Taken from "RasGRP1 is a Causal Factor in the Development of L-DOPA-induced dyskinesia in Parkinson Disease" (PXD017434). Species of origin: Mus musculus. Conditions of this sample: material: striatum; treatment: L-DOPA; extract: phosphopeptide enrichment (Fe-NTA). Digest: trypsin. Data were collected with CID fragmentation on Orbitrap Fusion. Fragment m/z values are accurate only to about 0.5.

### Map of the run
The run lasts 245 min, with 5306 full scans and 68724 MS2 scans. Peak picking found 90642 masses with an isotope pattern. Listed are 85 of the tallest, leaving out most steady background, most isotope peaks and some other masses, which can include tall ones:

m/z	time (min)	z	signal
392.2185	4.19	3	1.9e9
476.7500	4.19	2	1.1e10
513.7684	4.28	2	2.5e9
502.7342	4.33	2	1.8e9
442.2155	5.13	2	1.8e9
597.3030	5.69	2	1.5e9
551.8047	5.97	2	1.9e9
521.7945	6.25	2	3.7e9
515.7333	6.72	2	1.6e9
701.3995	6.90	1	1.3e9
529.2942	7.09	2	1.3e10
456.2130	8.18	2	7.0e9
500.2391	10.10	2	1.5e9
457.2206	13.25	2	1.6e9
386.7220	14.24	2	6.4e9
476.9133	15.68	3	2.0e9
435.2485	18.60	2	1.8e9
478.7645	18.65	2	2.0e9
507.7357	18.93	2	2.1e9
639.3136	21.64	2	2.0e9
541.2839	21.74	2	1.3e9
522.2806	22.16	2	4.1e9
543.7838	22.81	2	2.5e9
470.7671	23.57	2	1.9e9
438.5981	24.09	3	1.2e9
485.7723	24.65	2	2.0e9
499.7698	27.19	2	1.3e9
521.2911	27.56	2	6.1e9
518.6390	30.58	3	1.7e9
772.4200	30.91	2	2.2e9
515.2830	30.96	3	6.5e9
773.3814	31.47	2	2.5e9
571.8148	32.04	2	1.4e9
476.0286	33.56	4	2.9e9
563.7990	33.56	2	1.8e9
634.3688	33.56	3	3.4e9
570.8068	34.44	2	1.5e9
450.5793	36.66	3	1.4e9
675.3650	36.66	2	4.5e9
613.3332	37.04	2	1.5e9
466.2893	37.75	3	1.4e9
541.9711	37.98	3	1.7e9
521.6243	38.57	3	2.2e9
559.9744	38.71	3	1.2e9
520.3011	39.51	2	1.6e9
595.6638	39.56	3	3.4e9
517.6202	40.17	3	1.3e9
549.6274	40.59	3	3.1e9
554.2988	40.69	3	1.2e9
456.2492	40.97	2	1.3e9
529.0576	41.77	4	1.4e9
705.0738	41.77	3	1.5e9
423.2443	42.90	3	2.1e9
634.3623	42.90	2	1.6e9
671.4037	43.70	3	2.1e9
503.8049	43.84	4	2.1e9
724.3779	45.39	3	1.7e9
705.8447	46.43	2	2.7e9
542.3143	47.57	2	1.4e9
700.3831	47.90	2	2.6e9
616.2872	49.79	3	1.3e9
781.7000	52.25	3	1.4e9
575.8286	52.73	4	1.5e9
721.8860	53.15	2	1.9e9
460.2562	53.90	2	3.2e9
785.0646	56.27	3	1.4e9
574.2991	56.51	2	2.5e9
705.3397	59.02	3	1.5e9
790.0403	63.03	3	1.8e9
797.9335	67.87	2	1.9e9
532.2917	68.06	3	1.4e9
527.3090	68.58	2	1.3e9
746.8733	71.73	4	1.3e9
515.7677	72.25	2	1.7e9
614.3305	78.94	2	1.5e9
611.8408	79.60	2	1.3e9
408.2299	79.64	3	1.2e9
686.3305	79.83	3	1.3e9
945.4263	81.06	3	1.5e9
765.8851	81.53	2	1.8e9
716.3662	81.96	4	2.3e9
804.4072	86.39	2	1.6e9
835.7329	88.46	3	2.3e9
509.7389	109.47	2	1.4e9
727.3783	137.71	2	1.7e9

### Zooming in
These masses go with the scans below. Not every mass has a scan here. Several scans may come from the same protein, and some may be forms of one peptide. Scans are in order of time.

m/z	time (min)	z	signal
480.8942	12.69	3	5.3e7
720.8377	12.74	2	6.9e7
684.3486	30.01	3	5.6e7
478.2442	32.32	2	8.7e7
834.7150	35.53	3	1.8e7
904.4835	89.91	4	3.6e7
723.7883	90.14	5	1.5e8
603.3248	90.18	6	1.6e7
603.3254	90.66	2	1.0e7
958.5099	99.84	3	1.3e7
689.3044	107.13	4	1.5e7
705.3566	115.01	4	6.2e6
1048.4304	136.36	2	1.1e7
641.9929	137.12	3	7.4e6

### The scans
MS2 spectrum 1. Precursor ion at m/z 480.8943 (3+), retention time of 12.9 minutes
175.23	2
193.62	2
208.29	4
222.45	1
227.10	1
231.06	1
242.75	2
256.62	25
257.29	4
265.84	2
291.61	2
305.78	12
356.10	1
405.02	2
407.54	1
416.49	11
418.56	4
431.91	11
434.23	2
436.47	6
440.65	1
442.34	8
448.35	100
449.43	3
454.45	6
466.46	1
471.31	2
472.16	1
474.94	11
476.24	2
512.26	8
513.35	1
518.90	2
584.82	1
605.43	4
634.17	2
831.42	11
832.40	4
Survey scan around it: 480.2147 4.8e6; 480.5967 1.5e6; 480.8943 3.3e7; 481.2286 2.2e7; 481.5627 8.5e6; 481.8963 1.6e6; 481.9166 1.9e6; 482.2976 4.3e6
Peptide call: (+229.16)-RGS(+79.97)PEEATER (confidence 99%)
From: Voltage-dependent N-type calcium channel subunit alpha-1B (Cacna1b, O55017)
Labelled peaks:
448.35 prec-H3PO4+++
256.62 b3-H3PO4++
831.42 y7+
416.49 y7++
512.26 b3-H3PO4+
605.43 y5+
832.40 y7+ M+1
476.24 y4+
434.23 b6-H3PO4++
193.62 b1++
518.90 b7++
513.35 b3-H3PO4+ M+1

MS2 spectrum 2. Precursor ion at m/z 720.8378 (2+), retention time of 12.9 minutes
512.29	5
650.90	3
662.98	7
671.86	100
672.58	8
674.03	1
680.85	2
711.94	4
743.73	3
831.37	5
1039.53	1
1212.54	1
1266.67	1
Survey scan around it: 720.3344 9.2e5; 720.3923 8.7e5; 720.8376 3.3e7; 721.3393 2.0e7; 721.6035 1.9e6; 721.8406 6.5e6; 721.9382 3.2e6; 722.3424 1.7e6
Peptide call: (+229.16)-RGS(+79.97)PEEATER (confidence 90%)
From: Voltage-dependent N-type calcium channel subunit alpha-1B (Cacna1b, O55017)
Labelled peaks:
671.86 prec-H3PO4++
831.37 y7+
512.29 b3-H3PO4+
711.94 prec-H2O++
1266.67 b9+
1039.53 b8-H3PO4+

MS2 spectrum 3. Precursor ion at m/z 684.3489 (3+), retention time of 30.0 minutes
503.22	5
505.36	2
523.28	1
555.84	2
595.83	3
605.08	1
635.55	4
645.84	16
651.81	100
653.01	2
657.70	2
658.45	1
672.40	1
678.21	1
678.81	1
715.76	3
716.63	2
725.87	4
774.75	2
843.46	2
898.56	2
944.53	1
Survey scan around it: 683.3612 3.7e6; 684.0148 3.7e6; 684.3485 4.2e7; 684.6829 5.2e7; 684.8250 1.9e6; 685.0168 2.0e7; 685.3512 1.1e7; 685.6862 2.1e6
Peptide call: (+229.16)-SHS(+79.97)K(+229.16)ETPGADTQVR (confidence 50%) / (+229.16)-S(+79.97)HSK(+229.16)ETPGADTQVR (confidence 35%)
From: Voltage-dependent N-type calcium channel subunit alpha-1B (Cacna1b, O55017)
Labelled peaks (best match):
651.81 prec-H3PO4+++
503.22 y4+
725.87 b10-H3PO4++
715.76 y11++
843.46 y8+

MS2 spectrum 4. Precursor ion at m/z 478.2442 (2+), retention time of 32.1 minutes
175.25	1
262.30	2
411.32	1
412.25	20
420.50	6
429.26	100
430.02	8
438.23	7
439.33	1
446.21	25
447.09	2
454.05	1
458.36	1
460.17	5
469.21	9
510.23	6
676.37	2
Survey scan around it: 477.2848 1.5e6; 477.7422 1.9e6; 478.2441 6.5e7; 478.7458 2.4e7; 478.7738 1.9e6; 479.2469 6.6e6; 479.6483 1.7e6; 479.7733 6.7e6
Peptide call: not identified

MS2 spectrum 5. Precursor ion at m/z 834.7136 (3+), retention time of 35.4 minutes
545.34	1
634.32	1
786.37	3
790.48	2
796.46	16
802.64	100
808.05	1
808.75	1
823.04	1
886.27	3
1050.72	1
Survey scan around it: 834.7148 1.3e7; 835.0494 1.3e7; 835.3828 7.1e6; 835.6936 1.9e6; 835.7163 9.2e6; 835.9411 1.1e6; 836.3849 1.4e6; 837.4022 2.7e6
Peptide call: (+229.16)-TSATAPAGGEQDRTES(+79.97)TETGAR (confidence 30%) / (+229.16)-TSATAPAGGEQDRT(+79.97)ESTETGAR (confidence 20%)
From: Voltage-dependent N-type calcium channel subunit alpha-1B (Cacna1b, O55017), if the peptide is right
Labelled peaks (best match):
634.32 y6+

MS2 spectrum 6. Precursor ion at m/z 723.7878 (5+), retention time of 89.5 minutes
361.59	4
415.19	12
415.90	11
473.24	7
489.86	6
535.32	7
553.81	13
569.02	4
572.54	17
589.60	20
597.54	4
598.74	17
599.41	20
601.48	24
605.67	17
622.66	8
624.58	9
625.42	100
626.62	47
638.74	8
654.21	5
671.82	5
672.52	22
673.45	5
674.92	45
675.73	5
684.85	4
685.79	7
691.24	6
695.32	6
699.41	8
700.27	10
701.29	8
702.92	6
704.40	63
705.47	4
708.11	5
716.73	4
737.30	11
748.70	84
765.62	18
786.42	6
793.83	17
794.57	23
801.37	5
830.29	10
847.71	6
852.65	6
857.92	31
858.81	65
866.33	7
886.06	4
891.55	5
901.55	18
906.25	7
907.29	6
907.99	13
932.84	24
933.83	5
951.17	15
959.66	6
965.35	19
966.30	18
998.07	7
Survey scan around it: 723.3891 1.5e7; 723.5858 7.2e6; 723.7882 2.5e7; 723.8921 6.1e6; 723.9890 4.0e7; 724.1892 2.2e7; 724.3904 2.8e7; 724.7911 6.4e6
Peptide call: (+229.16)-GGAPLPPS(+79.97)GSK(+229.16)DQAVGAGGEFGGHDK(+229.16)PK(+229.16) (confidence 50%) / (+229.16)-GGAPLPPSGS(+79.97)K(+229.16)DQAVGAGGEFGGHDK(+229.16)PK(+229.16) (confidence 45%)
From: Vesicular inhibitory amino acid transporter (Slc32a1, O35633)
Labelled peaks (best match):
625.42 b5+
704.40 prec-H3PO4^5
857.92 y13++
932.84 y21+++ or y22-H3PO4+++
672.52 y8++
765.62 y10++
901.55 b14++
605.67 y14+++
951.17 b15++
907.99 y14++
415.19 b3+
415.90 y3++
852.65 b14-H3PO4++
695.32 b11-H3PO4++

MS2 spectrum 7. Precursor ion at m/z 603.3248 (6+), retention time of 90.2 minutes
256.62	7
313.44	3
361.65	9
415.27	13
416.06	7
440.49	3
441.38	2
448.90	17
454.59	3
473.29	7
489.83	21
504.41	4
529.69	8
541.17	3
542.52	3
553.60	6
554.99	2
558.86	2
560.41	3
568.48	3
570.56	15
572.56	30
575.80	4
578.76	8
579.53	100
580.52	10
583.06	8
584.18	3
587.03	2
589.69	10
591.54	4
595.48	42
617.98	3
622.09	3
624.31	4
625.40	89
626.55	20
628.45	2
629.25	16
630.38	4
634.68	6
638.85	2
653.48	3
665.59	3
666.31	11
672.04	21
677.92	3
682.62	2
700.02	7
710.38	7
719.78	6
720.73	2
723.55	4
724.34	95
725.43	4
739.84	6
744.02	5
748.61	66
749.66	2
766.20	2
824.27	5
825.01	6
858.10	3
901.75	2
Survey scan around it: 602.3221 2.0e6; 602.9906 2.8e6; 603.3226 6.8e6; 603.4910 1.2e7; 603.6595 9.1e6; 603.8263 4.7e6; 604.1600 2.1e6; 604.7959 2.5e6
Peptide call: (+229.16)-GGAPLPPS(+79.97)GSK(+229.16)DQAVGAGGEFGGHDK(+229.16)PK(+229.16) (confidence 50%) / (+229.16)-GGAPLPPSGS(+79.97)K(+229.16)DQAVGAGGEFGGHDK(+229.16)PK(+229.16) (confidence 40%)
From: Vesicular inhibitory amino acid transporter (Slc32a1, O35633)
Labelled peaks (best match):
625.40 b5+
672.04 y16+++
626.55 b5+ M+1
629.25 y15+++
570.56 y6++
415.27 b3+

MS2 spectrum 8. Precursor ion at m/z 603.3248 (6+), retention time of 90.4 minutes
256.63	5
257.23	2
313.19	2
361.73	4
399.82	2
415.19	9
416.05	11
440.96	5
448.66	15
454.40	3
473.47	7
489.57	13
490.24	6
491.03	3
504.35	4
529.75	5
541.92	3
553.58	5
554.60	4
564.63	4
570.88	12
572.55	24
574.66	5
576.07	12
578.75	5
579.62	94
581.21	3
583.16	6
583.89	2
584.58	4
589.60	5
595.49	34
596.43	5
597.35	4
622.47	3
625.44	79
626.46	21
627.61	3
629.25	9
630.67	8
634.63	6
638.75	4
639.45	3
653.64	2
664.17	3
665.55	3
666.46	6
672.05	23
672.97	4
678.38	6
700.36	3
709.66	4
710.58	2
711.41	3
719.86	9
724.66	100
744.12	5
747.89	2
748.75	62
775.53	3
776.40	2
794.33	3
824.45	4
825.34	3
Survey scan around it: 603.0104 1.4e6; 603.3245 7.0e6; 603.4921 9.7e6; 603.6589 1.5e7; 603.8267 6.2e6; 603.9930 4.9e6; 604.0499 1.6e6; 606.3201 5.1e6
Peptide call: (+229.16)-GGAPLPPS(+79.97)GSK(+229.16)DQAVGAGGEFGGHDK(+229.16)PK(+229.16) (confidence 50%) / (+229.16)-GGAPLPPSGS(+79.97)K(+229.16)DQAVGAGGEFGGHDK(+229.16)PK(+229.16) (confidence 40%)
From: Vesicular inhibitory amino acid transporter (Slc32a1, O35633)
Labelled peaks (best match):
625.44 b5+
672.05 y16+++
626.46 b5+ M+1
416.05 y3++
629.25 y15+++
415.19 b3+

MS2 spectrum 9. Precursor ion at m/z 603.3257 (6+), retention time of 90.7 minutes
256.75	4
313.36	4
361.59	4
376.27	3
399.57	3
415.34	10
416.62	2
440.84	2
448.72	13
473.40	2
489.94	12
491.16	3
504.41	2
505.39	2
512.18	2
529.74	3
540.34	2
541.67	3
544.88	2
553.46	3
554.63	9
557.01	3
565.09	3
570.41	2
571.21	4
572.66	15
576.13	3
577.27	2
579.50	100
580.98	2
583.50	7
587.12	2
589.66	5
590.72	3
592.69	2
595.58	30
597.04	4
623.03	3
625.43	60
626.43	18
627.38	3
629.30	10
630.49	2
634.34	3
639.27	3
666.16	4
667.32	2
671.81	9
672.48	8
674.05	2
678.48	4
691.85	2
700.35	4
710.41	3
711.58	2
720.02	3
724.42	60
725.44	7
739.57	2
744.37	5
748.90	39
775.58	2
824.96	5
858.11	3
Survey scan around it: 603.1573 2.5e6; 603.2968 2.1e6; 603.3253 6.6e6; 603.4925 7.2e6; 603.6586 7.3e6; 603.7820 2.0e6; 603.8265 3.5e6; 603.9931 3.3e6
Peptide call: (+229.16)-GGAPLPPS(+79.97)GSK(+229.16)DQAVGAGGEFGGHDK(+229.16)PK(+229.16) (confidence 55%) / (+229.16)-GGAPLPPSGS(+79.97)K(+229.16)DQAVGAGGEFGGHDK(+229.16)PK(+229.16) (confidence 40%)
From: Vesicular inhibitory amino acid transporter (Slc32a1, O35633)
Labelled peaks (best match):
625.43 b5+
626.43 b5+ M+1
629.30 y15+++
415.34 b3+
671.81 y16+++
672.48 y8++
376.27 y1+

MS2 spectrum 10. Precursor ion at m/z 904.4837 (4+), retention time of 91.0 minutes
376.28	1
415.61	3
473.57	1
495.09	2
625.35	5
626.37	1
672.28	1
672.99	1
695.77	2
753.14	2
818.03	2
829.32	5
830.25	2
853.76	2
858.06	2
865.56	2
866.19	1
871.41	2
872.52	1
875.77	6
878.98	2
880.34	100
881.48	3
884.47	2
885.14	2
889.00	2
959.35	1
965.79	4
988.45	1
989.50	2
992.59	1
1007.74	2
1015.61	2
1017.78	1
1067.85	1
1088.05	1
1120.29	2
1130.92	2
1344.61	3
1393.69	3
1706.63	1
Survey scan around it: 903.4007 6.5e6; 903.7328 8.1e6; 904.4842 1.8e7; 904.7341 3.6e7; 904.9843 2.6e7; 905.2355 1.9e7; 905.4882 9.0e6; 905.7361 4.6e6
Peptide call: (+229.16)-GGAPLPPS(+79.97)GSK(+229.16)DQAVGAGGEFGGHDK(+229.16)PK(+229.16) (confidence 55%) / (+229.16)-GGAPLPPSGS(+79.97)K(+229.16)DQAVGAGGEFGGHDK(+229.16)PK(+229.16) (confidence 45%)
From: Vesicular inhibitory amino acid transporter (Slc32a1, O35633)
Labelled peaks (best match):
880.34 prec-H3PO4++++
1344.61 b25-H3PO4++
415.61 b3+
889.00 b8-H3PO4+

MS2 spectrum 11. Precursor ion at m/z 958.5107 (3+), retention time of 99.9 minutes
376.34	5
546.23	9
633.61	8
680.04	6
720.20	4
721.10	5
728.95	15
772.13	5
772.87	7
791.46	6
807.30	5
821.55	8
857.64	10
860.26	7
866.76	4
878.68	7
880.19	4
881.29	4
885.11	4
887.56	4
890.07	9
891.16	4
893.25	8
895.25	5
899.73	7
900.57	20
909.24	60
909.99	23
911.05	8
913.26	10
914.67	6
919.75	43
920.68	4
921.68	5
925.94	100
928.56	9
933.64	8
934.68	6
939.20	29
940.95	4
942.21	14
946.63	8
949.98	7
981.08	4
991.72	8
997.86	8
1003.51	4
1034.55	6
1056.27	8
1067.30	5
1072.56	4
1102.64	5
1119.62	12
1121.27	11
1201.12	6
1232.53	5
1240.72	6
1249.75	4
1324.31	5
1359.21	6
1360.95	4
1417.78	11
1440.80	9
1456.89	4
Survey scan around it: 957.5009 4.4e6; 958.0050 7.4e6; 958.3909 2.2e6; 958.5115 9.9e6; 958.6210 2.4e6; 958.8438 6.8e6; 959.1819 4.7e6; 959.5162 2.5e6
Peptide call: (+229.16)-QK(+229.16)S(+79.97)ATSLSN(+0.98)GGAIQTQESGIK(+229.16) (confidence 40%) / (+229.16)-Q(+0.98)K(+229.16)S(+79.97)ATSLSNGGAIQTQESGIK(+229.16) (confidence 5%)
From: Voltage-dependent N-type calcium channel subunit alpha-1B (Cacna1b, O55017), if the peptide is right
Labelled peaks (best match):
925.94 prec-H3PO4+++
728.95 b9++
942.21 b14++
1119.62 y8+
1417.78 y12+
1121.27 b17++
546.23 y3+
991.72 y7+
633.61 y4+
821.55 b12++
893.25 b14-H3PO4++
680.04 b9-H3PO4++
1102.64 y8-NH3+
376.34 y1+
1360.95 y11+
1456.89 b9+

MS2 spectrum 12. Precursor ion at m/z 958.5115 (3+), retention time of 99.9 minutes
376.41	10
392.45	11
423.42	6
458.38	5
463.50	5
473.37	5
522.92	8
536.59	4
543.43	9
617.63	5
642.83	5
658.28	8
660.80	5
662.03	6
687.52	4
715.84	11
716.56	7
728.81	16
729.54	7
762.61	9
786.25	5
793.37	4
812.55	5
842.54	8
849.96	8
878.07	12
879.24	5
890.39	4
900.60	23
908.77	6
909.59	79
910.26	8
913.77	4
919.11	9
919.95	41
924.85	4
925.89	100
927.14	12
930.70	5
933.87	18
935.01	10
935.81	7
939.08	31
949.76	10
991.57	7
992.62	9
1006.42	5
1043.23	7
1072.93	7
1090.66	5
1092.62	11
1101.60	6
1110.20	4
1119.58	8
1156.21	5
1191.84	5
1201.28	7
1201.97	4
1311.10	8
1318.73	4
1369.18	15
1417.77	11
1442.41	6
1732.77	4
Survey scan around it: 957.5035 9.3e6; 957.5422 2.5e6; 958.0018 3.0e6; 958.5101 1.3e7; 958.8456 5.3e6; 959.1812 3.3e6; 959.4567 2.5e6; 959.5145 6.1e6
Peptide call: (+229.16)-QK(+229.16)SATSLS(+79.97)N(+0.98)GGAIQTQESGIK(+229.16) (confidence 30%)
From: Voltage-dependent N-type calcium channel subunit alpha-1B (Cacna1b, O55017), if the peptide is right
Labelled peaks:
925.89 prec-H3PO4+++
728.81 b9++
878.07 b13++
1417.77 y12+
715.84 b2+
376.41 y1+
762.61 y5+
1119.58 y8+
991.57 y7+
786.25 b11++
812.55 b12-H2O++
687.52 a2+

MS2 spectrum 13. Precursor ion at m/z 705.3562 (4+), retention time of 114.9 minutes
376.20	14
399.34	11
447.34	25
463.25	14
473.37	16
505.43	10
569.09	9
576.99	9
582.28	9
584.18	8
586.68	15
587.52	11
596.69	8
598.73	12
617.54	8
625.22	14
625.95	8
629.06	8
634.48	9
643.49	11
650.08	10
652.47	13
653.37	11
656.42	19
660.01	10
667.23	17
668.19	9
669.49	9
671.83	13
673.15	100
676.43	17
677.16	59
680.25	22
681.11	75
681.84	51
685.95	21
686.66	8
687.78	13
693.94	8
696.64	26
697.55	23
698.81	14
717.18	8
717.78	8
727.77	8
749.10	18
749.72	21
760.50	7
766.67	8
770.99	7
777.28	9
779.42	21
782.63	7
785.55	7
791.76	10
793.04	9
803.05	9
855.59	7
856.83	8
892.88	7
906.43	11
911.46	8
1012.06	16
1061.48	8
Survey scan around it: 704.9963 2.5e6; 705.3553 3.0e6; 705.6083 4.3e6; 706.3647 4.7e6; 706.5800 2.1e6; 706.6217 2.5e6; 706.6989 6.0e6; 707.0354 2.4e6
Peptide call: (+229.16)-NVIIWGNHSS(+79.97)TQYPDVNHAK(+229.16) (confidence 55%) / (+229.16)-NVIIWGNHSST(+79.97)QYPDVNHAK(+229.16) (confidence 25%) / (+229.16)-NVIIWGNHS(+79.97)STQYPDVNHAK(+229.16) (confidence 15%)
From: Malate dehydrogenase, cytoplasmic (Mdh1, P14152)
Labelled peaks (best match):
681.11 prec-H3PO4++++
447.34 y2+
779.42 y5-H2O+ or y12-H3PO4++
376.20 y1+
652.47 b4-NH3+
669.49 b4+
625.95 b9++
855.59 b5+
782.63 b19-H3PO4+++

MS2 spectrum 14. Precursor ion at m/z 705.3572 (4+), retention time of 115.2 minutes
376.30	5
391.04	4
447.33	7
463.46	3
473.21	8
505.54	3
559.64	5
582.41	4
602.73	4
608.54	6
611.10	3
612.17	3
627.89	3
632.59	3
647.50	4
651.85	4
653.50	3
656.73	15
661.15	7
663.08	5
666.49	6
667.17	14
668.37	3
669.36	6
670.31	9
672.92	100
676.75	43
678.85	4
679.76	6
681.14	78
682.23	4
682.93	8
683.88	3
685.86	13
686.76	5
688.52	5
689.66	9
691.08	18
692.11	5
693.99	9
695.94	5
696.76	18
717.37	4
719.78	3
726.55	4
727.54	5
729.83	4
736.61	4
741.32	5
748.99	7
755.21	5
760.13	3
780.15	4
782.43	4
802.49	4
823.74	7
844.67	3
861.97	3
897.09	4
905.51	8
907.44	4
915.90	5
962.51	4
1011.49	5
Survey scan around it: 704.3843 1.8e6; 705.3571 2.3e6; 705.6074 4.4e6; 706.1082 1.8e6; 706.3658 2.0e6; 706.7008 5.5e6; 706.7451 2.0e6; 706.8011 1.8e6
Peptide call: (+229.16)-NVIIWGNHSSTQY(+79.97)PDVNHAK(+229.16) (confidence 40%) / (+229.16)-NVIIWGNHSST(+79.97)QYPDVNHAK(+229.16) (confidence 20%) / (+229.16)-NVIIWGNHSS(+79.97)TQYPDVNHAK(+229.16) (confidence 20%) / (+229.16)-NVIIWGNHS(+79.97)STQYPDVNHAK(+229.16) (confidence 15%)
From: Malate dehydrogenase, cytoplasmic (Mdh1, P14152)
Labelled peaks (best match):
691.08 y9++
905.51 b13++
447.33 y2+
376.30 y1+

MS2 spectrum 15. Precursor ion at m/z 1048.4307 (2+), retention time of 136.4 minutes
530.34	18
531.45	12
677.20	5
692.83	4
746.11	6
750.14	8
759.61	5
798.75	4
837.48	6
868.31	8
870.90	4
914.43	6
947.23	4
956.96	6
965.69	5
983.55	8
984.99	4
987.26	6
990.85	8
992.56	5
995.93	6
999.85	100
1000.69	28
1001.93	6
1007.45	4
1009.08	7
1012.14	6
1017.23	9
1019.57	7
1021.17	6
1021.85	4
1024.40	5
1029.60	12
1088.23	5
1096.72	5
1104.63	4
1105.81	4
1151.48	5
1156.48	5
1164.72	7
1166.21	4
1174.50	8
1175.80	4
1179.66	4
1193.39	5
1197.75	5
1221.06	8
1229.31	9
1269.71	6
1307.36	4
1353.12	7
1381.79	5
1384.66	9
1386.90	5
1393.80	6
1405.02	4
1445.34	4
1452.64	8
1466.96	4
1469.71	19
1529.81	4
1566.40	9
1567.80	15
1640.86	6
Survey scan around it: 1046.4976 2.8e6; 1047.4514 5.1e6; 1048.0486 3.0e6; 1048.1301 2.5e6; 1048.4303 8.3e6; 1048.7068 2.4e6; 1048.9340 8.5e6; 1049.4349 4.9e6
Peptide call: (+229.16)-ASC(+57.02)EALYS(+79.97)EMDPEER (confidence 70%) / (+229.16)-ASC(+57.02)EALY(+79.97)SEMDPEER (confidence 20%)
From: Voltage-dependent N-type calcium channel subunit alpha-1B (Cacna1b, O55017)
Labelled peaks (best match):
999.85 prec-H3PO4++
530.34 y4+ or b3-H2O+
1566.40 b11+
677.20 b4+
1024.40 b7+

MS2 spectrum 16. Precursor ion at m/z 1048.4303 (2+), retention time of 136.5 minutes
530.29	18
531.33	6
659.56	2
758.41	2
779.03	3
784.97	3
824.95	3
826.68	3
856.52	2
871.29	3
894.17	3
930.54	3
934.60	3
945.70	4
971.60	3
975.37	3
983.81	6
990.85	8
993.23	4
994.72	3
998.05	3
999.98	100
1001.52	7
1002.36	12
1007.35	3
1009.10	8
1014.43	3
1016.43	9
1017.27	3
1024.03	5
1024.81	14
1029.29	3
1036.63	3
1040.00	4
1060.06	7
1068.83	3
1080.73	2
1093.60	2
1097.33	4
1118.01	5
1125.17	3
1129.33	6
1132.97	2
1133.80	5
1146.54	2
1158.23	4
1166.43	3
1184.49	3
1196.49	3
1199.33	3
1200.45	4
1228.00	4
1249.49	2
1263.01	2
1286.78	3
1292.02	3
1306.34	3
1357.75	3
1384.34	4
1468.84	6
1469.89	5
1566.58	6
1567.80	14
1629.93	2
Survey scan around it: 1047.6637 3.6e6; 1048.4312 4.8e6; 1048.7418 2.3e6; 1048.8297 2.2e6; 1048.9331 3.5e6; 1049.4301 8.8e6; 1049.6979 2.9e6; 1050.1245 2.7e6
Peptide call: (+229.16)-ASC(+57.02)EALYS(+79.97)EMDPEER (confidence 60%)
From: Voltage-dependent N-type calcium channel subunit alpha-1B (Cacna1b, O55017), if the peptide is right
Labelled peaks:
530.29 y4+ or b3-H2O+
1024.81 b7+
1566.58 b11+
758.41 y6-H2O+
1093.60 b8-H3PO4+

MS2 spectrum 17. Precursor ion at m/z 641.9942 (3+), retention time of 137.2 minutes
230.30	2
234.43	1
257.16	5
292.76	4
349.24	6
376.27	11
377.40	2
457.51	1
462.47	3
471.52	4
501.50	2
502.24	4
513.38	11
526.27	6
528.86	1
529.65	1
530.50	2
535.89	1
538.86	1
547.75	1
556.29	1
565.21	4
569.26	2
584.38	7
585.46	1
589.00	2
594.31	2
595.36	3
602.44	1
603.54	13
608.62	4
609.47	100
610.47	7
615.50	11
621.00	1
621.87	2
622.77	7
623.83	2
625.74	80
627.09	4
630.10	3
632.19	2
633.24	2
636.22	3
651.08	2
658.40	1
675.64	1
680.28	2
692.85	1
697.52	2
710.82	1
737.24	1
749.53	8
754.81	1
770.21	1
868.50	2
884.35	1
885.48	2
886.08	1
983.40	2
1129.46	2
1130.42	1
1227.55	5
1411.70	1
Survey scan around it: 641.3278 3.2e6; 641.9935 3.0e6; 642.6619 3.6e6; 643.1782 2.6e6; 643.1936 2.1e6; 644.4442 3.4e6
Peptide call: (+229.16)-INS(+79.97)LMDEDIAHK(+229.16) (confidence 99%)
From: Glutamate receptor ionotropic, delta-1 (Grid1, Q61627)
Labelled peaks:
609.47 prec-H3PO4+++
513.38 y2+
376.27 y1+
584.38 y3+
349.24 y4++
526.27 b3-H3PO4+
1227.55 b8+
257.16 y2++
292.76 y3++
471.52 y6++
565.21 b8-H3PO4++
462.47 y6-H2O++
636.22 prec-H2O+++
1129.46 b8-H3PO4+
983.40 b6+
651.08 y9++
377.40 y1+ M+1
885.48 b6-H3PO4+
1130.42 b8-H3PO4+ M+1
585.46 y3+ M+1

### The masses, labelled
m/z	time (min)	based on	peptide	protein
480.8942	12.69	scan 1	(+229.16)-RGS(+79.97)PEEATER	Cacna1b
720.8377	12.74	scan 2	(+229.16)-RGS(+79.97)PEEATER	Cacna1b
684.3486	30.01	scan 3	(+229.16)-SHS(+79.97)K(+229.16)ETPGADTQVR (site uncertain)	Cacna1b
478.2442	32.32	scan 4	no label	-
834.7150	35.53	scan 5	(+229.16)-TSATAPAGGEQDRTES(+79.97)TETGAR (only a guess)	Cacna1b, if the peptide is right
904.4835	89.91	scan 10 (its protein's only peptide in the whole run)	(+229.16)-GGAPLPPS(+79.97)GSK(+229.16)DQAVGAGGEFGGHDK(+229.16)PK(+229.16) (site uncertain)	Slc32a1 (rests on one peptide)
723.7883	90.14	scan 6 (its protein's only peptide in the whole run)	(+229.16)-GGAPLPPS(+79.97)GSK(+229.16)DQAVGAGGEFGGHDK(+229.16)PK(+229.16) (site uncertain)	Slc32a1 (rests on one peptide)
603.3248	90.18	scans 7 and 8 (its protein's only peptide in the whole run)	(+229.16)-GGAPLPPS(+79.97)GSK(+229.16)DQAVGAGGEFGGHDK(+229.16)PK(+229.16) (site uncertain)	Slc32a1 (rests on one peptide)
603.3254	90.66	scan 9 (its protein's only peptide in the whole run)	(+229.16)-GGAPLPPS(+79.97)GSK(+229.16)DQAVGAGGEFGGHDK(+229.16)PK(+229.16) (site uncertain)	Slc32a1 (rests on one peptide)
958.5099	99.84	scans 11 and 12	(+229.16)-QK(+229.16)S(+79.97)ATSLSN(+0.98)GGAIQTQESGIK(+229.16) (only a guess)	Cacna1b, if the peptide is right
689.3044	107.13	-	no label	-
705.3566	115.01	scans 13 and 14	(+229.16)-NVIIWGNHSS(+79.97)TQYPDVNHAK(+229.16) (site uncertain)	Mdh1
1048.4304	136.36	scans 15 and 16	(+229.16)-ASC(+57.02)EALYS(+79.97)EMDPEER (site uncertain)	Cacna1b
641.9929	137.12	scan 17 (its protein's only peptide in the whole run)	(+229.16)-INS(+79.97)LMDEDIAHK(+229.16)	Grid1 (rests on one peptide)

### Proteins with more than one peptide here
- Scans 1, 2, 3 and 15: 3 peptides of Voltage-dependent N-type calcium channel subunit alpha-1B (Cacna1b, O55017). These scans cover residues 782-796, 890-903 and 913-922 of its 2327 residues. Scans 5, 11, 12 and 16 may belong here too.